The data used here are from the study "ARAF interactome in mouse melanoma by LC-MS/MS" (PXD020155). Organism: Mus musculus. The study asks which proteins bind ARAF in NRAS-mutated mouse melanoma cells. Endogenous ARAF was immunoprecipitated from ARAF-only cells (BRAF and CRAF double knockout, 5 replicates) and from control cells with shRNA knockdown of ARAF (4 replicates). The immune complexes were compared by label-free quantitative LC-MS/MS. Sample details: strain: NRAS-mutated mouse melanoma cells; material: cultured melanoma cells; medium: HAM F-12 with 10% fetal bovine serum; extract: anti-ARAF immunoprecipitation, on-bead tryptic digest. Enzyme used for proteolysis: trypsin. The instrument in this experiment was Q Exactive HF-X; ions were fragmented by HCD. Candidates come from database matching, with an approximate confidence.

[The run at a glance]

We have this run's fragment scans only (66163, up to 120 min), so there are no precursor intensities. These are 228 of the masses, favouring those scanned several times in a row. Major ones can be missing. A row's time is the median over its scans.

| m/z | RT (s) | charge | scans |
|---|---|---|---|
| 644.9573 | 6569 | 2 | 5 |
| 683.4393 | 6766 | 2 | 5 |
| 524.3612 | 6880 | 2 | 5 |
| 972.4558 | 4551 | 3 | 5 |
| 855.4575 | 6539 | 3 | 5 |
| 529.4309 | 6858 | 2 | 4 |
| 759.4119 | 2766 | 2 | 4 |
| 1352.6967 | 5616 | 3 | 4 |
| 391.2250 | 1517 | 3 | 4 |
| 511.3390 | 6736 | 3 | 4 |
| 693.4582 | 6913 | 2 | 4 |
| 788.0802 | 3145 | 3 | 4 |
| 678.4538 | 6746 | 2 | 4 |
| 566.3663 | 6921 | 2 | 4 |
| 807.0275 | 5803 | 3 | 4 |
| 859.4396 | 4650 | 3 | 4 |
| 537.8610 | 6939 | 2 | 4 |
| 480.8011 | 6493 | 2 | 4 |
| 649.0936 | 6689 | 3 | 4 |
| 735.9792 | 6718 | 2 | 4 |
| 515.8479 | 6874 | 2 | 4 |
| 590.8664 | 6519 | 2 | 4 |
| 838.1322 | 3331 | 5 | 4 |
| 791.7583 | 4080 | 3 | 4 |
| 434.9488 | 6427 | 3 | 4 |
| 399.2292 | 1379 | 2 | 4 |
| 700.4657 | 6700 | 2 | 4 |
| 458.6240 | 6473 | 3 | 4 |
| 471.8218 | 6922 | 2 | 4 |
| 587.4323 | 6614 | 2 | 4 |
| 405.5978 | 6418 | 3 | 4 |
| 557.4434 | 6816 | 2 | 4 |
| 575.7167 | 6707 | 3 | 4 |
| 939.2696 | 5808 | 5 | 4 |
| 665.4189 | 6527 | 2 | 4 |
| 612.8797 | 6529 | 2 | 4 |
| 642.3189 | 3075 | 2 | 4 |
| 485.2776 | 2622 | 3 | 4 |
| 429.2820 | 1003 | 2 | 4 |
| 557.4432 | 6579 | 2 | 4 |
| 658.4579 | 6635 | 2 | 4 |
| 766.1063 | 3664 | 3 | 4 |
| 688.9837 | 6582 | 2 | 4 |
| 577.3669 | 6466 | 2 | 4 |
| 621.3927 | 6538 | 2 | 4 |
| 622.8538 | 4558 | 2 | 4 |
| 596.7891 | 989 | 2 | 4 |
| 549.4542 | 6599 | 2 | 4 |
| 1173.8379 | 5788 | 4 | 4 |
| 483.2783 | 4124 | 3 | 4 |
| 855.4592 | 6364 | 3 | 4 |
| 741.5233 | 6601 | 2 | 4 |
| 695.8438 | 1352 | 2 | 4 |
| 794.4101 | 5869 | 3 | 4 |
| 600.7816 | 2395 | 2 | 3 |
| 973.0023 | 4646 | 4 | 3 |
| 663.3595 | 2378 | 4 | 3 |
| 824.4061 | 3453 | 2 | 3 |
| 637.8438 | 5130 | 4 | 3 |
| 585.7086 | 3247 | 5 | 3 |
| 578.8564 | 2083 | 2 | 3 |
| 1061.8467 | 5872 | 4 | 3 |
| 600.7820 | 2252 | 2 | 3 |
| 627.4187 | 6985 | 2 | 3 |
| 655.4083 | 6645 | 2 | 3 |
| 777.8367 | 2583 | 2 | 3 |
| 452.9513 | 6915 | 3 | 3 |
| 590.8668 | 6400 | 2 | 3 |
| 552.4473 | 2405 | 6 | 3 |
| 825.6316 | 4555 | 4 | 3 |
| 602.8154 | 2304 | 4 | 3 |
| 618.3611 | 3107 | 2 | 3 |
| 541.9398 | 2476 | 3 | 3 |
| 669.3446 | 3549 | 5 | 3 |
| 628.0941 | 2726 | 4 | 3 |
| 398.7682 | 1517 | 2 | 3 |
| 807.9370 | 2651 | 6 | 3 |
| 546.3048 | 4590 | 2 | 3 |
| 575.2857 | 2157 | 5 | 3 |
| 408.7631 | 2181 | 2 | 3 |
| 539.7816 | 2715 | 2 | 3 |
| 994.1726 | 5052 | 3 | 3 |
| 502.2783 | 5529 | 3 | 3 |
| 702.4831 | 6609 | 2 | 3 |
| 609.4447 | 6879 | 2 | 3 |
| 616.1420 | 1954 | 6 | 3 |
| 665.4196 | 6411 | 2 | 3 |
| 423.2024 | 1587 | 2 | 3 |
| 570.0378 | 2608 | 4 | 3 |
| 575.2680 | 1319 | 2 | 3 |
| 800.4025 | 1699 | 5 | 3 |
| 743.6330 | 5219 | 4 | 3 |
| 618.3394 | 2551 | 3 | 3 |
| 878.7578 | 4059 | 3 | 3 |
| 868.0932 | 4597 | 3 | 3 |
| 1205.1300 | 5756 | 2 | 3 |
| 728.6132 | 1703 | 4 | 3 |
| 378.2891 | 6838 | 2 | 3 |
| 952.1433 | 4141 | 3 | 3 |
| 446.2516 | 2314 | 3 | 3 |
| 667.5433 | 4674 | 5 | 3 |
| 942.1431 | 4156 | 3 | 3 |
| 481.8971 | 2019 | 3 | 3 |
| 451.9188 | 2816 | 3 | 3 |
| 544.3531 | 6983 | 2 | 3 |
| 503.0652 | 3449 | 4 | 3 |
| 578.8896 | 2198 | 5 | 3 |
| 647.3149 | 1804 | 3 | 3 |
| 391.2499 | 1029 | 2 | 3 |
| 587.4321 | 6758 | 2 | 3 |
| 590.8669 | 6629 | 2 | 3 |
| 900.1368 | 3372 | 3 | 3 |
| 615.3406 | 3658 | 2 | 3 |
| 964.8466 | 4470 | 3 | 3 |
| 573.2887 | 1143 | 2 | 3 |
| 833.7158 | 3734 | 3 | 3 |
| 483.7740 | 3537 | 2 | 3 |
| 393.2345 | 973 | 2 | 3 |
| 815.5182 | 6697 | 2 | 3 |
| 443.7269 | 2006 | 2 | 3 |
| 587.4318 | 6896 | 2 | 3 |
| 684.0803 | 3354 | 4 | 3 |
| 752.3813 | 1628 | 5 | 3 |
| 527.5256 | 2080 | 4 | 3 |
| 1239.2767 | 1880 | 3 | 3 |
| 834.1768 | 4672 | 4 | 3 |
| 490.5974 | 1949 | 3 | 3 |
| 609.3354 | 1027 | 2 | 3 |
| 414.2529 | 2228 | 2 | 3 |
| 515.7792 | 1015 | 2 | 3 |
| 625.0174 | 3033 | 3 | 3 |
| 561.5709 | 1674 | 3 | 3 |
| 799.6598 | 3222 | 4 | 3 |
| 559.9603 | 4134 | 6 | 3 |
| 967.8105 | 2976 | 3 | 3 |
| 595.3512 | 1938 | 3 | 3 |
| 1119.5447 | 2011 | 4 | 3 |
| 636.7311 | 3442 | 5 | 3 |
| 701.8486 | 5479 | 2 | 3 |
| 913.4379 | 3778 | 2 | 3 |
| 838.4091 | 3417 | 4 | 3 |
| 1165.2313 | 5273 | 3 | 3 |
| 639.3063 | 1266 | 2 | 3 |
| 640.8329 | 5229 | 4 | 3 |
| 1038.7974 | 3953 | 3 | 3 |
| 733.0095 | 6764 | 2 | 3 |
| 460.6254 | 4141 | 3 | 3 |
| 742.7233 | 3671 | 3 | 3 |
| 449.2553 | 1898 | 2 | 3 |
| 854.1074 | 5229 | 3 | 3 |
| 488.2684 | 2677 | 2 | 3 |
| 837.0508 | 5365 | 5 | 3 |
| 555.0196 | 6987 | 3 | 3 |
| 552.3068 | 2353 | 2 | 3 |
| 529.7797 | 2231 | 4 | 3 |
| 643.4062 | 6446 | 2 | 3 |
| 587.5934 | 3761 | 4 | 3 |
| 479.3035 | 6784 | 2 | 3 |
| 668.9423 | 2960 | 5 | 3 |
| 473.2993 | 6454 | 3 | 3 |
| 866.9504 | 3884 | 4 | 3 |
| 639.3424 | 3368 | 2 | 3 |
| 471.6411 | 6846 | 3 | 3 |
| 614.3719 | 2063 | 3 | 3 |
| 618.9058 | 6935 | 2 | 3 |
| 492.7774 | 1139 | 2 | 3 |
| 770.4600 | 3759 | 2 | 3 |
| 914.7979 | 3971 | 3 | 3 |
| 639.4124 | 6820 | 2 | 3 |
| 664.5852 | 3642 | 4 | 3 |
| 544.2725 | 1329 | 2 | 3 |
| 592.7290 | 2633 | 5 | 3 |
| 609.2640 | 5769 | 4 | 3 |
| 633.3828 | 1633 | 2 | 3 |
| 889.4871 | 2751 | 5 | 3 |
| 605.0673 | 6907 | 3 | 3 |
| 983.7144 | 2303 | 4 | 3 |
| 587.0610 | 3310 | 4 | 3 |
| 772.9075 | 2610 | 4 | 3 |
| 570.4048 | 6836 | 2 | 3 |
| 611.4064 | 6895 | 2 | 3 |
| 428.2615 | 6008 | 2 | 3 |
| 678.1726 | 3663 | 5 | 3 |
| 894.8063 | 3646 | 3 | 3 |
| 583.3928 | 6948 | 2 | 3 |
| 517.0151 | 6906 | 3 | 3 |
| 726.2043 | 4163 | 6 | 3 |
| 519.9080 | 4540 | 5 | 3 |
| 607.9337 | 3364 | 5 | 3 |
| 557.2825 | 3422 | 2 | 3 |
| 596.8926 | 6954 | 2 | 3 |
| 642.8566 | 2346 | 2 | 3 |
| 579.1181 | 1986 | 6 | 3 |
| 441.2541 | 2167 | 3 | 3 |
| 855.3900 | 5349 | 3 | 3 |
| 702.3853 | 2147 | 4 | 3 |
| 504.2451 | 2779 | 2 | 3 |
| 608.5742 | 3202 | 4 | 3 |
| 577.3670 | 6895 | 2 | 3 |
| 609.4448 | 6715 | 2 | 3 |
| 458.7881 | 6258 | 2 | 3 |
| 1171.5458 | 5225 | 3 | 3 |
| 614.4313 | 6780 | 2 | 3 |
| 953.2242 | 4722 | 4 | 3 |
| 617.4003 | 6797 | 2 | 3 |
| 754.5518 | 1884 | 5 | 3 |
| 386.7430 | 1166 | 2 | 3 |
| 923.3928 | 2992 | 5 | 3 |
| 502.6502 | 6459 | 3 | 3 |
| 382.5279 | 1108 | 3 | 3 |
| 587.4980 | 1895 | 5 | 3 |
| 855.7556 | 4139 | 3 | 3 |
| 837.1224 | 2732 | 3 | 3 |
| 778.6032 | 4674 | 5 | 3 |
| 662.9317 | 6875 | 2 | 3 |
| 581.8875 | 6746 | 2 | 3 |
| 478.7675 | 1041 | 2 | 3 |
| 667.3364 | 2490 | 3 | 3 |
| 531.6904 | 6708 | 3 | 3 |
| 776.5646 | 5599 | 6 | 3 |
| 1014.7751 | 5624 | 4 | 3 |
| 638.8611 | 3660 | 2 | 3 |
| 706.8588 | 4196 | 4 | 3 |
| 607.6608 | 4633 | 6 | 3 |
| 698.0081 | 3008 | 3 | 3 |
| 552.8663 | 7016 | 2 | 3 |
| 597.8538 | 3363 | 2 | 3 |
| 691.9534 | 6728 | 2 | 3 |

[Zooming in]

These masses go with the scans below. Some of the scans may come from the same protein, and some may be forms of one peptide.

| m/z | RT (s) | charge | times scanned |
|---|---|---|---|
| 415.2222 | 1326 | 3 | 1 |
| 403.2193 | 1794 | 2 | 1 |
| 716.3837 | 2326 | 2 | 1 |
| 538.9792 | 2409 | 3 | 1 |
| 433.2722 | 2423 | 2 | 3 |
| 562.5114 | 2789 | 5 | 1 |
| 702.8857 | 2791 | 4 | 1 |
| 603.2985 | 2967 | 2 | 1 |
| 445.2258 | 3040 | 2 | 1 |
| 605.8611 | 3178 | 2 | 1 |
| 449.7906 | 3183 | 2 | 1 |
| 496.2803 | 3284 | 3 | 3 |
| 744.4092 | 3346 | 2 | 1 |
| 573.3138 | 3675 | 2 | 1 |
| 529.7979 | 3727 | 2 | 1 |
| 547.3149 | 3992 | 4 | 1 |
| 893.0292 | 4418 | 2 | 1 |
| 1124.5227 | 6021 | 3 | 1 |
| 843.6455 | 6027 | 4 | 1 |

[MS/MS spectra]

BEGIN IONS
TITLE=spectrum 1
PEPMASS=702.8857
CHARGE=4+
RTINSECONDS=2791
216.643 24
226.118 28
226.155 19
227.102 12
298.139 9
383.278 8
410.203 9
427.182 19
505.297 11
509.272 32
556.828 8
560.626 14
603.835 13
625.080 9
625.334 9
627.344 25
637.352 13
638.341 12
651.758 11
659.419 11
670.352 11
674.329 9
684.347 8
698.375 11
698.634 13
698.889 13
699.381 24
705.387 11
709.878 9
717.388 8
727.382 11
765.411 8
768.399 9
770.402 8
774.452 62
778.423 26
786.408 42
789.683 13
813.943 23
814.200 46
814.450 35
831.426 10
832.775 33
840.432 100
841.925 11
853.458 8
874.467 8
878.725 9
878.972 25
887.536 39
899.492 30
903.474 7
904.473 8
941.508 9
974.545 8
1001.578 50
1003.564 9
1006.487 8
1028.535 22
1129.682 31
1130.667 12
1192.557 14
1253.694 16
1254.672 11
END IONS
Rank 1: LLRIYDLNKPEAEPKEISGHTSGIK (secure)
Protein: Serine-threonine kinase receptor-associated protein (Strap, Q9Z1Z2)
Labelled peaks: 840.43 y_16++; 774.45 b_6+; 1001.58 b_8+; 786.41 y_8+; 887.54 b_7+; 1129.68 b_9+; 899.49 y_9+; 778.42 b_13++; 627.34 y_12++; 699.38 y_7+; 1028.54 y_10+; 226.16 KP internal; 427.18 PEAE internal; 1253.69 y_12+; 560.63 y_16+++; 698.89 precursor-NH3++++ isotope; 637.35 b_16+++; 698.63 precursor-NH3++++; 227.10 PE internal; 659.42 b_5+; 698.38 precursor-H2O++++; 705.39 b_12-NH3++; 727.38 y_14++; 505.30 y_5+; 831.43 y_16-H2O++; 625.33 y_6-NH3+; 1003.56 b_17-NH3++; 298.14 PEA internal; 768.40 y_8-H2O+; 904.47 y_17++; 556.83 b_9-NH3++; 383.28 b_3+

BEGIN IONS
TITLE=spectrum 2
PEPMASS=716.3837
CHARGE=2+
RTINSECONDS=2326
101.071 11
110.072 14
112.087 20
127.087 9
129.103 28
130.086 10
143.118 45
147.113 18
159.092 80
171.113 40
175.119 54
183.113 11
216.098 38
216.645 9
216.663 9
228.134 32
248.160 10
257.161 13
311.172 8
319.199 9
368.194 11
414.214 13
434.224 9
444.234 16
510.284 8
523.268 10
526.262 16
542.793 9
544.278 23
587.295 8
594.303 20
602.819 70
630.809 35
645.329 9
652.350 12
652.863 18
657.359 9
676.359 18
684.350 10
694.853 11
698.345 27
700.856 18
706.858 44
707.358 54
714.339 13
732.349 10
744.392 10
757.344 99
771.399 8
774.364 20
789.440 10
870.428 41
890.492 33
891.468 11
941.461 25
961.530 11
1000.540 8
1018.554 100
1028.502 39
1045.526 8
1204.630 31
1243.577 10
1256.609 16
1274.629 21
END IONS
Rank 1: GAVWGATLNKDATK (secure)
Protein: Serine-threonine kinase receptor-associated protein (Strap, Q9Z1Z2)
Labelled peaks: 1018.55 y_10+; 159.09 immonium W; 602.82 y_11++; 890.49 y_8+; 228.13 b_3+; 1204.63 y_11+; 129.10 y_1-H2O+; 594.30 y_11-NH3++; 676.36 y_6+; 147.11 y_1+; 414.21 b_4+; 652.35 y_12++; 961.53 y_9+; 101.07 a_2+; 789.44 y_7+; 248.16 y_2+; 130.09 y_1-NH3+; 319.20 y_3+; 434.22 y_4+; 1000.54 y_10-H2O+

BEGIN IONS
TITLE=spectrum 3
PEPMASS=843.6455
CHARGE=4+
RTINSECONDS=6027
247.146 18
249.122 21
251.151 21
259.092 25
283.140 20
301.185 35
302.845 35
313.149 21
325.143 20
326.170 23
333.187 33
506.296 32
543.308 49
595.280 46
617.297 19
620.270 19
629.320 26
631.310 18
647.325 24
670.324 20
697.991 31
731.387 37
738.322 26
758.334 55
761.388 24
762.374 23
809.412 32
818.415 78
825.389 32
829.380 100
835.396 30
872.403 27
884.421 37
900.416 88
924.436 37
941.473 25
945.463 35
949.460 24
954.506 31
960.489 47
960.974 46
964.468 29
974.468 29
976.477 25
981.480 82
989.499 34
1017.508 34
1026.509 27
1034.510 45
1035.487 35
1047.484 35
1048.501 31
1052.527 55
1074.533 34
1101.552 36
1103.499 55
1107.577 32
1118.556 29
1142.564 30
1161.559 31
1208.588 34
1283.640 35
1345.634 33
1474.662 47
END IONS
Rank 1: IGFPETAEEELEEIASENSDSIYSSTPEVKA (uncertain)
Protein: Serine-threonine kinase receptor-associated protein (Strap, Q9Z1Z2), if the peptide is right
Labelled peaks: 981.48 y_9+; 818.42 y_8+; 1103.50 b_10+; 543.31 y_5+; 1474.66 b_13+; 731.39 y_7+; 1345.63 b_12+; 964.47 y_9-NH3+; 949.46 y_18++

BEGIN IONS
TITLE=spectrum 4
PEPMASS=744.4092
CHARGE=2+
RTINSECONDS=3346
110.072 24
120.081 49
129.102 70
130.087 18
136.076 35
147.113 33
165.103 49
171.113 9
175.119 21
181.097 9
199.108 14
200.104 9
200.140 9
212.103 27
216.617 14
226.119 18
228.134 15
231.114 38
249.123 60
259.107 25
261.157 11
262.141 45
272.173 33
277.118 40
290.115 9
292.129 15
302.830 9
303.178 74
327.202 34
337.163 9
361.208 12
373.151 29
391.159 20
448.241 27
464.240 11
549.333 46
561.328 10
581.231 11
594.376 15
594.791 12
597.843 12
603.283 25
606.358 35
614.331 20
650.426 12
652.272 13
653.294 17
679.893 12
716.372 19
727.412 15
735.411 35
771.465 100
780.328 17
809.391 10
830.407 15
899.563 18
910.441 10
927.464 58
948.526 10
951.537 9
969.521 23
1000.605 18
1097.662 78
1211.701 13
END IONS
Rank 1: EFNPTKPLLSVN(deam)K (secure)
Protein: Ataxin-2-like protein (Atxn2l, Q7TQH0)
Labelled peaks: 771.47 y_7+; 1097.66 y_10+; 129.10 y_1-H2O+; 249.12 a_2+; 120.08 immonium F; 549.33 y_10++; 262.14 y_2+; 277.12 b_2+; 606.36 y_11++; 735.41 precursor-H2O++; 327.20 PTK internal; 147.11 y_1+; 373.15 b_3-H2O+; 212.10 NP internal; 448.24 y_4+; 259.11 b_2-H2O+; 391.16 b_3+; 899.56 y_8+; 130.09 y_1-NH3+; 1000.61 y_9+; 199.11 PT internal; 1211.70 y_11+; 679.89 y_12++; 650.43 PTKPLL internal; 361.21 y_3+; 597.84 y_11-NH3++; 561.33 y_5+; 181.10 PT-H2O internal; 171.11 PT-CO internal

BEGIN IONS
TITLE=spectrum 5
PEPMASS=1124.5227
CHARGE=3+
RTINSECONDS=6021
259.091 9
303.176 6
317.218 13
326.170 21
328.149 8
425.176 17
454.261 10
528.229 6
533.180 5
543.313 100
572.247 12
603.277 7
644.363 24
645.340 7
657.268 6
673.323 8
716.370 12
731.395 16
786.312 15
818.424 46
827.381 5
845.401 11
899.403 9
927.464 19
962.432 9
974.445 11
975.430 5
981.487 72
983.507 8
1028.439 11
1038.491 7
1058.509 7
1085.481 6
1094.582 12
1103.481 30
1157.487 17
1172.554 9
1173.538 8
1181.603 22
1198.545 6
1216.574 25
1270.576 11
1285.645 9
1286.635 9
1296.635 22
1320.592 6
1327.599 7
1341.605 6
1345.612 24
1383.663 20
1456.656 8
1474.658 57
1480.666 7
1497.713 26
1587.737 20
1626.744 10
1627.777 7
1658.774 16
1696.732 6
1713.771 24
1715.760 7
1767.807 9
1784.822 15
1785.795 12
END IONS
Rank 1: IGFPETAEEELEEIASENSDSIYSSTPEVKA (secure)
Protein: Serine-threonine kinase receptor-associated protein (Strap, Q9Z1Z2)
Labelled peaks: 543.31 y_5+; 981.49 y_9+; 1474.66 b_13+; 818.42 y_8+; 1103.48 b_10+; 1497.71 y_14+; 1216.57 b_11+; 1713.77 y_16+; 1345.61 b_12+; 644.36 y_6+; 1296.64 y_12+; 1181.60 y_11+; 326.17 PEV internal; 1587.74 b_14+; 1383.66 y_13+; 731.40 y_7+; 1658.77 b_15+; 1784.82 y_17+; 317.22 y_3+; 1094.58 y_10+; 845.40 b_8+; 974.45 b_9+; 1626.74 y_15+; 259.09 EE internal; 1767.81 y_17-NH3+; 328.15 PET internal; 1456.66 b_13-H2O+; 1327.60 b_12-H2O+; 1480.67 y_14-NH3+; 1085.48 b_10-H2O+; 657.27 PETAEE internal; 528.23 PETAE internal

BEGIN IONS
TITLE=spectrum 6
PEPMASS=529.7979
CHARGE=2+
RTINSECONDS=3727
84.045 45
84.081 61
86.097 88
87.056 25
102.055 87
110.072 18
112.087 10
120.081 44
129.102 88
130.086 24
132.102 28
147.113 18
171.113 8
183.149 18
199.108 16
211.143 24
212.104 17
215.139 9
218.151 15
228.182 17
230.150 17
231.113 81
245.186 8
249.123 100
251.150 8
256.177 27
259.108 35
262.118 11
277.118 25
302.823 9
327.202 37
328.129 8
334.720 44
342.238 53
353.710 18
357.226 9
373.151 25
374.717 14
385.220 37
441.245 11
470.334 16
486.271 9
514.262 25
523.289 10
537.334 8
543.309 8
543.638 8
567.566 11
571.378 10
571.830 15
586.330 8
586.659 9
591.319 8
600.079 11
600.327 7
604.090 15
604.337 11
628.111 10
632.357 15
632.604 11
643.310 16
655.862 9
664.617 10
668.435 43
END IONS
Against scan 4, this peptide measures about 429.22 Da lighter. Recurring here: that scan's b_2+. Shifted by that mass: that scan's y_5+ to 132.10 (y_1+ here), y_7+ to 342.24 (y_3+ here), y_8+ to 470.33 (y_4+ here), y_9+ to 571.38 (y_5+ here), y_10+ to 668.44 (y_6+ here).
Rank 1: EFNPTKPLL (secure)
Protein: Ataxin-2-like protein (Atxn2l, Q7TQH0)
Labelled peaks: 249.12 a_2+; 86.10 immonium L/I; 102.06 a_1+; 84.08 immonium K-NH3; 342.24 y_3+; 84.05 immonium E-H2O; 334.72 y_6++; 120.08 immonium F; 668.44 y_6+; 327.20 PTK internal; 259.11 b_2-H2O+; 132.10 y_1+; 87.06 immonium N; 373.15 b_3-H2O+; 277.12 b_2+; 470.33 y_4+; 441.25 NPTK internal; 571.38 y_5+; 245.19 y_2+

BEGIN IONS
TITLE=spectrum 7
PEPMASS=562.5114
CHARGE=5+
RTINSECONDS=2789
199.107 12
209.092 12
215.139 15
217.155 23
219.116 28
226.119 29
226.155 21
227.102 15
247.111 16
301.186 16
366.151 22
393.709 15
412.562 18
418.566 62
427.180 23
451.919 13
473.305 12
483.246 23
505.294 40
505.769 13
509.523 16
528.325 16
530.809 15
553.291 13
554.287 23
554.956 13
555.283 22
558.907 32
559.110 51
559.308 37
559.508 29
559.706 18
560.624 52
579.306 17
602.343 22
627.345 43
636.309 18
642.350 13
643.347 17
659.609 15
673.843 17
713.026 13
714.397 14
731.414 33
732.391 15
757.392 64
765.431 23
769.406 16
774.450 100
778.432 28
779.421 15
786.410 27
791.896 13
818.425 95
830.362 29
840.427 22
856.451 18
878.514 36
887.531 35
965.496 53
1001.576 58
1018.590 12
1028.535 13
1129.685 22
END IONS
Same neutral mass as scan 1, at another charge and at about the same time. Recurring here: scan 1's b_9+, b_13++, y_5+, y_8+, y_10+, y_12++, y_16++ and y_16+++.
Rank 1: LLRIYDLNKPEAEPKEISGHTSGIK (probable)
Protein: Serine-threonine kinase receptor-associated protein (Strap, Q9Z1Z2)
Labelled peaks: 774.45 b_6+; 418.57 y_12+++; 1001.58 b_8+; 560.62 y_16+++; 559.11 precursor-NH3^5; 627.35 y_12++; 505.29 y_5+; 559.31 precursor-NH3^5 isotope; 887.53 b_7+; 558.91 precursor-H2O^5; 559.51 precursor-NH3^5 2nd isotope; 778.43 b_13++; 786.41 y_8+; 427.18 PEAE internal; 1129.69 b_9+; 840.43 y_16++; 226.16 KP internal; 559.71 precursor-NH3^5 3rd isotope; 227.10 PE internal; 393.71 y_8++; 505.77 y_10-H2O++; 642.35 y_6+; 791.90 y_15++; 1028.54 y_10+; 209.09 PE-H2O internal; 199.11 PE-CO internal

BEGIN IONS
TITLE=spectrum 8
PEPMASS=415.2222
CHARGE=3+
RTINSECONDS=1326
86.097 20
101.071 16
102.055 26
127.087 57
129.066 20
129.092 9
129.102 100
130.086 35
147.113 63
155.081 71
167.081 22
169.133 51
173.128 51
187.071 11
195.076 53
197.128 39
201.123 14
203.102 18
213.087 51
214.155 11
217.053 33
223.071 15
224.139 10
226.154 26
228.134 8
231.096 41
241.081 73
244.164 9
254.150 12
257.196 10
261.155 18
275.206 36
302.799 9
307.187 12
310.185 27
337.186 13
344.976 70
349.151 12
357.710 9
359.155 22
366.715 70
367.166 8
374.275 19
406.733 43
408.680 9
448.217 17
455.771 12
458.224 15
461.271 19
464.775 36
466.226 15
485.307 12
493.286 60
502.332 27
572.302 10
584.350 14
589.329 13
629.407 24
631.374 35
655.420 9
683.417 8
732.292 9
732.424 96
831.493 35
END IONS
Rank 1: EEGPVTEQVKK (secure)
Protein: Ataxin-2-like protein (Atxn2l, Q7TQH0)
Labelled peaks: 129.10 y_1-H2O+; 732.42 y_6+; 241.08 b_2-H2O+; 366.72 y_6++; 147.11 y_1+; 493.29 y_9++; 231.10 a_2+; 275.21 y_2+; 464.78 y_8++; 130.09 y_1-NH3+; 831.49 y_7+; 631.37 y_5+; 310.19 y_8+++; 502.33 y_4+; 102.06 a_1+; 359.16 TEQ internal; 374.28 y_3+; 101.07 immonium Q; 458.22 VTEQ internal; 485.31 y_4-NH3+; 307.19 y_5-H2O++; 254.15 GPV internal; 455.77 y_8-H2O++; 257.20 y_2-H2O+; 357.71 y_6-H2O++

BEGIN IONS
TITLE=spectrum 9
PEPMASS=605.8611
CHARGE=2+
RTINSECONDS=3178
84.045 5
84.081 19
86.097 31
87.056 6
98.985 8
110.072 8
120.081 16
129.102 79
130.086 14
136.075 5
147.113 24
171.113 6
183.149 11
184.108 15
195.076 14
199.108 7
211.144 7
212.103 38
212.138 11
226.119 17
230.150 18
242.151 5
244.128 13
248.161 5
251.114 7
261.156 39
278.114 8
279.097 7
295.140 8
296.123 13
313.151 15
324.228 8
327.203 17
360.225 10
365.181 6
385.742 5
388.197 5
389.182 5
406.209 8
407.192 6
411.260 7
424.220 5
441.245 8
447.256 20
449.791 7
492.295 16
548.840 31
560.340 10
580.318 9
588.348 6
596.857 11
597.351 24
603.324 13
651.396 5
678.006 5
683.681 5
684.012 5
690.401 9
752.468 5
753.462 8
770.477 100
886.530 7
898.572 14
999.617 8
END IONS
Rank 1: NPTKPLLSVNK (secure)
Protein: Ataxin-2-like protein (Atxn2l, Q7TQH0)
Labelled peaks: 770.48 y_7+; 129.10 y_1-H2O+; 261.16 y_2+; 212.10 b_2+; 86.10 immonium L/I; 548.84 y_10++; 597.35 precursor-NH3++; 147.11 y_1+; 447.26 y_4+; 84.08 immonium K-NH3; 230.15 TK internal; 327.20 PTK internal; 313.15 b_3+; 184.11 a_2+; 898.57 y_8+; 130.09 y_1-NH3+; 195.08 b_2-NH3+; 296.12 b_3-NH3+; 244.13 y_2-NH3+; 212.14 TK-H2O internal; 596.86 precursor-H2O++; 183.15 PL-CO internal; 360.23 y_3+; 560.34 y_5+; 441.25 b_4+; 999.62 y_9+; 324.23 PLL internal; 295.14 b_3-H2O+; 211.14 PL internal; 199.11 PT internal; 411.26 PLLS internal; 449.79 y_8++; 171.11 PT-CO internal; 87.06 a_1+; 424.22 b_4-NH3+; 385.74 y_7++; 752.47 y_7-H2O+

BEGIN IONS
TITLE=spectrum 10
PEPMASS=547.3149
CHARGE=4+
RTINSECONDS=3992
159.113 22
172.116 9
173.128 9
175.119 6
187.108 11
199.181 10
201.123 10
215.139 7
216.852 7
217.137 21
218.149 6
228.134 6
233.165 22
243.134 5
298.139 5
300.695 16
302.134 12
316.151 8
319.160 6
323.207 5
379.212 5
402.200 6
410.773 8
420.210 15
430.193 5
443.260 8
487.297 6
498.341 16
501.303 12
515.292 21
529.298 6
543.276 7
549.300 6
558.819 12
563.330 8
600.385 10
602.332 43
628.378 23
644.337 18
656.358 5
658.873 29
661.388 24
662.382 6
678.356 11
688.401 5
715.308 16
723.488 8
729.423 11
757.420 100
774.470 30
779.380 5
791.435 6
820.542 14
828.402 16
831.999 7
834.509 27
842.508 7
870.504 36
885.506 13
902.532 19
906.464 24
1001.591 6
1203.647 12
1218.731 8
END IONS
Rank 1: ISRGTIEILSDVQLIKTGDK (secure)
Protein: Large ribosomal subunit protein uL10 (Rplp0, P14869)
Labelled peaks: 757.42 b_7+; 602.33 y_11++; 870.50 b_8+; 774.47 y_7+; 658.87 y_12++; 661.39 y_6+; 628.38 b_6+; 515.29 b_5+; 902.53 y_8+; 420.21 y_4+; 885.51 y_8-NH3+; 501.30 y_9++; 558.82 y_10++; 1203.65 y_11+; 302.13 y_3-NH3+; 729.42 a_7+; 201.12 b_2+; 600.39 a_6+; 173.13 a_2+; 316.15 LSD internal; 443.26 y_8-NH3++; 842.51 a_8+; 215.14 TI internal; 1001.59 y_9+; 402.20 y_4-H2O+; 319.16 y_3+; 228.13 VQ internal; 487.30 a_5+; 379.21 b_7++; 298.14 LSD-H2O internal; 430.19 SDVQ internal; 243.13 IE internal

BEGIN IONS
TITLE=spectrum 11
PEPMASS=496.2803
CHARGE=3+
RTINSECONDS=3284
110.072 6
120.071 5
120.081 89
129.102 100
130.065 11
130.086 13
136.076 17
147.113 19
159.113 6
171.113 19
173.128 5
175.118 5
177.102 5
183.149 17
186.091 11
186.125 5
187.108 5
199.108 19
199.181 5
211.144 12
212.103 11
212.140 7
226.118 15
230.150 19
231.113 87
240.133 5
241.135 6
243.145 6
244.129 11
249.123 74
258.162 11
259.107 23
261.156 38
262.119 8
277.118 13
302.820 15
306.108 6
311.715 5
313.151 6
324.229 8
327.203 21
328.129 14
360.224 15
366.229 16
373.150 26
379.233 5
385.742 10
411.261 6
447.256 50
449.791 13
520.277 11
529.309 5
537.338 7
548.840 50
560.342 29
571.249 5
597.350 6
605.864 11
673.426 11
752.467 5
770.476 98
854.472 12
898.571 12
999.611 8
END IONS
Against scan 4, this peptide measures about 0.98 Da lighter. Recurring here: scan 4's b_2+ and y_1+. Moved by the same mass: that scan's y_2+ to 261.16, y_3+ to 360.22, y_4+ to 447.26, y_5+ to 560.34, y_7+ to 770.48.
Rank 1: EFNPTKPLLSVNK (secure)
Protein: Ataxin-2-like protein (Atxn2l, Q7TQH0)
Labelled peaks: 129.10 y_1-H2O+; 770.48 y_7+; 120.08 immonium F; 249.12 a_2+; 447.26 y_4+; 548.84 y_10++; 261.16 y_2+; 560.34 y_5+; 373.15 b_3-H2O+; 259.11 b_2-H2O+; 327.20 PTK internal; 199.11 PT internal; 147.11 y_1+; 230.15 TK internal; 171.11 PT-CO internal; 183.15 PL-CO internal; 366.23 y_10+++; 360.22 y_3+; 449.79 y_8++; 130.09 y_1-NH3+; 277.12 b_2+; 211.14 PL internal; 898.57 y_8+; 605.86 y_11++; 673.43 y_6+; 244.13 y_2-NH3+; 212.10 NP internal; 385.74 y_7++; 262.12 FN internal; 999.61 y_9+; 324.23 PLL internal; 537.34 PTKPL internal; 212.14 TK-H2O internal; 243.15 y_2-H2O+; 159.11 SV-CO internal; 313.15 NPT internal; 411.26 PLLS internal; 597.35 y_11-NH3++; 187.11 SV internal; 571.25 b_5-H2O+; 752.47 y_7-H2O+

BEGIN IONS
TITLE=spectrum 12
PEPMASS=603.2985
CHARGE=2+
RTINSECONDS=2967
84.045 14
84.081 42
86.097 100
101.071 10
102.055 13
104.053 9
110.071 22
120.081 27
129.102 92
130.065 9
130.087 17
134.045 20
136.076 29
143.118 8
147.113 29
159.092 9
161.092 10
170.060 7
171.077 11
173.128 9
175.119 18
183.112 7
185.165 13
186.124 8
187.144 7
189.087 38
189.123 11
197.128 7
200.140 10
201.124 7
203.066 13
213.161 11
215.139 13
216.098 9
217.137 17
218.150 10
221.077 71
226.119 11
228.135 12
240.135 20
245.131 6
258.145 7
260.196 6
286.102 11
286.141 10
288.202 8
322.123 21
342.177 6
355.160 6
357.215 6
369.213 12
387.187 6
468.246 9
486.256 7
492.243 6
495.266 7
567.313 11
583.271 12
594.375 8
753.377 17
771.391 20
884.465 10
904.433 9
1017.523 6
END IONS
Rank 1: EKEVDGLLTSD (secure)
Protein: Ataxin-2-like protein (Atxn2l, Q7TQH0)
Labelled peaks: 86.10 immonium L/I; 221.08 y_2+; 84.08 immonium K-NH3; 322.12 y_3+; 134.05 y_1+; 771.39 b_7+; 240.14 b_2-H2O+; 753.38 b_7-H2O+; 84.05 immonium E-H2O; 203.07 y_2-H2O+; 102.06 a_1+; 583.27 b_5-H2O+; 286.14 DGL internal; 884.47 b_8+; 468.25 b_4-H2O+; 486.26 b_4+; 258.15 b_2+; 387.19 b_3+; 357.22 KEV internal

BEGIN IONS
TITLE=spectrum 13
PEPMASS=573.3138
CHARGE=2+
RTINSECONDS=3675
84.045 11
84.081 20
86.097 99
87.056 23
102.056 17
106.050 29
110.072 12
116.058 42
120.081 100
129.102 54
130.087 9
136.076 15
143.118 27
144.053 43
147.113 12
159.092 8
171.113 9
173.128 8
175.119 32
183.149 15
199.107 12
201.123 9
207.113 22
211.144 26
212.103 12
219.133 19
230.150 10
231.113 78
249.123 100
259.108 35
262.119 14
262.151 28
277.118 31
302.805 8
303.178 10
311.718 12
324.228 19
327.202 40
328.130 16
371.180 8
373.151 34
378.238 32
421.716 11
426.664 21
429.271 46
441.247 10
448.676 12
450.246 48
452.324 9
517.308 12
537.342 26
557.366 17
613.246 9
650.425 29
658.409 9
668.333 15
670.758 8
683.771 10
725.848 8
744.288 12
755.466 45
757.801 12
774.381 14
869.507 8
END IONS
Compared with scan 6, the neutral mass is about 87.03 Da heavier. Shared peaks include scan 6's b_2+. Moved by the same mass: scan 6's y_1+ to 219.13 (y_2+ here), y_3+ to 429.27 (y_4+ here), y_4+ to 557.37 (y_5+ here), y_5+ to 658.41 (y_6+ here), y_6+ to 755.47 (y_7+ here).
Rank 1: EFNPTKPLLS (secure)
Protein: Ataxin-2-like protein (Atxn2l, Q7TQH0)
Labelled peaks: 120.08 immonium F; 249.12 a_2+; 86.10 immonium L/I; 429.27 y_4+; 755.47 y_7+; 327.20 PTK internal; 259.11 b_2-H2O+; 373.15 b_3-H2O+; 378.24 y_7++; 277.12 b_2+; 106.05 y_1+; 650.43 PTKPLL internal; 537.34 PTKPL internal; 211.14 PL internal; 87.06 immonium N; 84.08 immonium K-NH3; 324.23 PLL internal; 219.13 y_2+; 102.06 a_1+; 557.37 y_5+; 183.15 PL-CO internal; 262.12 FN internal; 199.11 PT internal; 212.10 NP internal; 84.05 immonium E-H2O; 441.25 NPTK internal; 230.15 TK internal; 452.32 KPLL internal; 658.41 y_6+; 171.11 PT-CO internal; 201.12 y_2-H2O+; 869.51 y_8+

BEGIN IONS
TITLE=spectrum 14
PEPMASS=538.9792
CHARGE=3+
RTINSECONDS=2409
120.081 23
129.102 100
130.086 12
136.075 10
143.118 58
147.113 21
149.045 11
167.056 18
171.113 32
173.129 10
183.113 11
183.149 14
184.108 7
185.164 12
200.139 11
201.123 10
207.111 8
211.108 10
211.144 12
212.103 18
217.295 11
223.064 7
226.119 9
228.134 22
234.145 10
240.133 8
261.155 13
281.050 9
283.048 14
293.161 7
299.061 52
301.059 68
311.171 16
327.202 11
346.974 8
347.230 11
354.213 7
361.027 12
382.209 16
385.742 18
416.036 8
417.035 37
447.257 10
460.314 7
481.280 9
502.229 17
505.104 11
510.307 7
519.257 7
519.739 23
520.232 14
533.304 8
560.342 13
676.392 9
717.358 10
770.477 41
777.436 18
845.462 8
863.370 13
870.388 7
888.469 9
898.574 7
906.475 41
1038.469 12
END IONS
Compared with scan 11, this peptide measures about 128.10 Da heavier. The peaks in common include scan 11's y_1+, y_2+, y_4+, y_5+, y_7+, y_7++ and y_8+.
Rank 1: KEFNPTKPLLSVNK (secure)
Protein: Ataxin-2-like protein (Atxn2l, Q7TQH0)
Labelled peaks: 129.10 y_1-H2O+; 770.48 y_7+; 120.08 immonium F; 147.11 y_1+; 385.74 y_7++; 502.23 b_4-NH3+; 560.34 y_5+; 261.16 y_2+; 130.09 y_1-NH3+; 717.36 b_6+; 447.26 y_4+; 240.13 b_2-H2O+; 533.30 precursor-NH3+++; 898.57 y_8+; 519.26 b_4+

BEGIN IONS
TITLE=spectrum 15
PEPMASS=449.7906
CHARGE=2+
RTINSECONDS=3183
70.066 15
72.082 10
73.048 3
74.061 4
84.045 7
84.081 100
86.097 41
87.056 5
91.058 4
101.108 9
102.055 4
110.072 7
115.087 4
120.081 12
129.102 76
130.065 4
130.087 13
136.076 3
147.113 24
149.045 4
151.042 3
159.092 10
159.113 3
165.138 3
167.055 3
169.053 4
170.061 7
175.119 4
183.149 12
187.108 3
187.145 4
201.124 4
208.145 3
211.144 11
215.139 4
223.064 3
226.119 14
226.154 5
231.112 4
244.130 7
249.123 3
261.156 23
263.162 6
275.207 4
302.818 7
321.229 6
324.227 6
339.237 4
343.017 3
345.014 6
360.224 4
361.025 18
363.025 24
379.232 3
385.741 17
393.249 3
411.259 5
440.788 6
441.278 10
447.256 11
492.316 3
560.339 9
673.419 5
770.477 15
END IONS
Against scan 9, the neutral mass is about 312.14 Da lighter. Shared peaks include scan 9's y_1+, y_2+, y_3+, y_4+, y_5+, y_7+ and y_7++.
Rank 1: KPLLSVNK (secure)
Protein: Ataxin-2-like protein (Atxn2l, Q7TQH0)
Labelled peaks: 84.08 immonium K-NH3; 129.10 y_1-H2O+; 86.10 immonium L/I; 147.11 y_1+; 261.16 y_2+; 385.74 y_7++; 70.07 immonium P; 770.48 y_7+; 130.09 y_1-NH3+; 447.26 y_4+; 72.08 immonium V; 441.28 precursor-NH3++; 101.11 a_1+; 560.34 y_5+; 244.13 y_2-NH3+; 440.79 precursor-H2O++; 324.23 PLL internal; 321.23 b_3-H2O+; 673.42 y_6+; 411.26 PLLS internal; 226.15 b_2+; 87.06 immonium N; 360.22 y_3+; 339.24 b_3+; 208.15 b_2-H2O+

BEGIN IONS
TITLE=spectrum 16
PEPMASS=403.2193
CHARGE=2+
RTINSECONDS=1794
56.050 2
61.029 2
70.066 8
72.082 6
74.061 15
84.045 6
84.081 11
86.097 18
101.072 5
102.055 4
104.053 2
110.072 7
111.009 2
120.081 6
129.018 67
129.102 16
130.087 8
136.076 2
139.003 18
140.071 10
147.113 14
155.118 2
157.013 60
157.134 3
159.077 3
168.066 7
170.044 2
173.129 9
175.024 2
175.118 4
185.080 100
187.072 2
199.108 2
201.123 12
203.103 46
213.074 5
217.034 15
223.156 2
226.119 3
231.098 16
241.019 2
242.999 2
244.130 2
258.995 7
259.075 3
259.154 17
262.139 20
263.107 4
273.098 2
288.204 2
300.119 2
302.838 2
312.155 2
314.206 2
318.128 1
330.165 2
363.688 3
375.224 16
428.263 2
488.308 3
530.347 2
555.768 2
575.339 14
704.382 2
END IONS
Rank 1: TESILDK (secure)
Protein: Ataxin-2-like protein (Atxn2l, Q7TQH0)
Labelled peaks: 203.10 a_2+; 262.14 y_2+; 86.10 immonium L/I; 231.10 b_2+; 375.22 y_3+; 129.10 y_1-H2O+; 74.06 a_1+; 575.34 y_5+; 147.11 y_1+; 84.08 immonium K-NH3; 130.09 y_1-NH3+; 84.05 immonium E-H2O; 102.06 immonium E; 488.31 y_4+; 244.13 y_2-H2O+; 300.12 b_3-H2O+; 330.17 ESI internal; 314.21 SIL internal; 312.16 ESI-H2O internal; 704.38 y_6+; 318.13 b_3+

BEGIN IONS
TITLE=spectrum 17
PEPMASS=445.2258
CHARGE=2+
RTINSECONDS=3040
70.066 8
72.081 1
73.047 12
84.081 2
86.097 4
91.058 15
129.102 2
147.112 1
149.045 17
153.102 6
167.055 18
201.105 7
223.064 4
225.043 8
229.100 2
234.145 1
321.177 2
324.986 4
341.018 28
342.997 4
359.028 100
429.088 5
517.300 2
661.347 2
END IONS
Rank 1: PMGSPVSSK (probable)
Protein: Ataxin-2-like protein (Atxn2l, Q7TQH0)
Labelled peaks: 70.07 immonium P; 201.11 a_2+; 321.18 y_3+; 661.35 y_7+; 129.10 y_1-H2O+; 517.30 y_5+; 84.08 immonium K-NH3; 229.10 b_2+; 72.08 immonium V; 147.11 y_1+; 234.15 y_2+

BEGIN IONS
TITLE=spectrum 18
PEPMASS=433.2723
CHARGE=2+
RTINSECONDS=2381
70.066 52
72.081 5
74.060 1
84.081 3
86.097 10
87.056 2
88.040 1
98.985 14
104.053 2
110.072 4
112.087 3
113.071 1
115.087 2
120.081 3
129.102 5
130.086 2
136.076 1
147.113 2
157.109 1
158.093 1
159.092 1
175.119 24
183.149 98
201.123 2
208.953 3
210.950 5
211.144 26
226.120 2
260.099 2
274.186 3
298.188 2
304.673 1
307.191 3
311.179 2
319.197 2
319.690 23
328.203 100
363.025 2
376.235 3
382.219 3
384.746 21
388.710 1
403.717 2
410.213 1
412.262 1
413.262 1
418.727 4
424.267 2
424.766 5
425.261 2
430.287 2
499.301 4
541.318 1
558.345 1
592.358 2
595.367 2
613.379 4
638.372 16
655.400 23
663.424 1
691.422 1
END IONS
Rank 1: no confident match

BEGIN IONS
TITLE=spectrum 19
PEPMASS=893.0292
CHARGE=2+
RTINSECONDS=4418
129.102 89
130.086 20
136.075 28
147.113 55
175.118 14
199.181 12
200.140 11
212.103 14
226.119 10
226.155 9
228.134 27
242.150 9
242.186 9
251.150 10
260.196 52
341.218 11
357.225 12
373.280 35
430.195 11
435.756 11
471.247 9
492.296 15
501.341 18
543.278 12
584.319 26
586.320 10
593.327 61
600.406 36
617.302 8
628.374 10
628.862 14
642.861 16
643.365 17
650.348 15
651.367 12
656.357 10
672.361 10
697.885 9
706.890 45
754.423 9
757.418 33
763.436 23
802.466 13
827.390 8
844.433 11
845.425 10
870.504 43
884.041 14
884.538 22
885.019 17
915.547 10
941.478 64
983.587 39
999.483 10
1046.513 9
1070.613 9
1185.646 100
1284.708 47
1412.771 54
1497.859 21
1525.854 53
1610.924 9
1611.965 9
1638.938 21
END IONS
Compared with scan 10, the neutral mass is about 401.19 Da lighter. The peaks in common include scan 10's b_6+, b_7+ and b_8+. Moved by the same mass: scan 10's y_6+ to 260.20 (y_2+ here), y_7+ to 373.28 (y_3+ here), y_8+ to 501.34 (y_4+ here), y_9+ to 600.41 (y_5+ here), y_11+ to 802.47 (y_7+ here).
Rank 1: ISRGTIEILSDVQLIK (secure)
Protein: Large ribosomal subunit protein uL10 (Rplp0, P14869)
Labelled peaks: 1185.65 b_11+; 129.10 y_1-H2O+; 593.33 b_11++; 147.11 y_1+; 1412.77 b_13+; 1525.85 b_14+; 260.20 y_2+; 1284.71 b_12+; 706.89 b_13++; 870.50 b_8+; 983.59 b_9+; 600.41 y_5+; 373.28 y_3+; 757.42 b_7+; 228.13 VQ internal; 584.32 b_11-H2O++; 763.44 b_14++; 1638.94 b_15+; 1497.86 a_14+; 130.09 y_1-NH3+; 501.34 y_4+; 643.37 b_12++ isotope; 642.86 b_12++; 492.30 b_9++; 802.47 y_7+; 357.23 b_3+; 200.14 VQ-CO internal; 341.22 VQL internal; 435.76 b_8++; 430.20 SDVQ internal; 915.55 y_8+; 628.37 b_6+; 1070.61 b_10+; 242.19 y_2-H2O+; 754.42 b_14-H2O++; 242.15 QL internal; 697.89 b_13-H2O++

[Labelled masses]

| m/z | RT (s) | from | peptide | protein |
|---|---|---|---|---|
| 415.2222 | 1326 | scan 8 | EEGPVTEQVKK | Atxn2l |
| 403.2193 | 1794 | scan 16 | TESILDK | Atxn2l |
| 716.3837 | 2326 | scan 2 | GAVWGATLNKDATK | Strap |
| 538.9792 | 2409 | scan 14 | KEFNPTKPLLSVNK | Atxn2l |
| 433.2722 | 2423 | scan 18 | unknown | - |
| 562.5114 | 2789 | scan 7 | LLRIYDLNKPEAEPKEISGHTSGIK | Strap |
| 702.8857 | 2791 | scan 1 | LLRIYDLNKPEAEPKEISGHTSGIK | Strap |
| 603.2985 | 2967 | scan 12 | EKEVDGLLTSD | Atxn2l |
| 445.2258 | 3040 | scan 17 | PMGSPVSSK | Atxn2l |
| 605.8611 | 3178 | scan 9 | NPTKPLLSVNK | Atxn2l |
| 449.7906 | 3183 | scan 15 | KPLLSVNK | Atxn2l |
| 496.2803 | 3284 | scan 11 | EFNPTKPLLSVNK | Atxn2l |
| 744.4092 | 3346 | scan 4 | EFNPTKPLLSVN(deam)K | Atxn2l |
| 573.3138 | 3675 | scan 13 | EFNPTKPLLS | Atxn2l |
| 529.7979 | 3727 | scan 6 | EFNPTKPLL | Atxn2l |
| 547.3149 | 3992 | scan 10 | ISRGTIEILSDVQLIKTGDK | Rplp0 |
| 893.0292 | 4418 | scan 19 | ISRGTIEILSDVQLIK | Rplp0 |
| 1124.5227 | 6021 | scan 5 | IGFPETAEEELEEIASENSDSIYSSTPEVKA | Strap |
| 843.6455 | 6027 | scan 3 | IGFPETAEEELEEIASENSDSIYSSTPEVKA (uncertain) | Strap, if the peptide is right |

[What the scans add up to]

- Scans 1, 2, 5 and 7: 3 peptides of Serine-threonine kinase receptor-associated protein (Strap, Q9Z1Z2). These scans cover residues 60-73, 123-147 and 320-350 of its 350 residues. Scan 3 may belong here too.
- Scans 4, 6, 8, 9, 11, 12, 13, 14, 15, 16 and 17: 10 peptides of Ataxin-2-like protein (Atxn2l, Q7TQH0). These scans cover residues 583-609, 649-659 and 667-680 of its 1049 residues.
- Scans 10 and 19: 2 peptides of Large ribosomal subunit protein uL10 (Rplp0, P14869). These scans cover residues 147-166 of its 317 residues.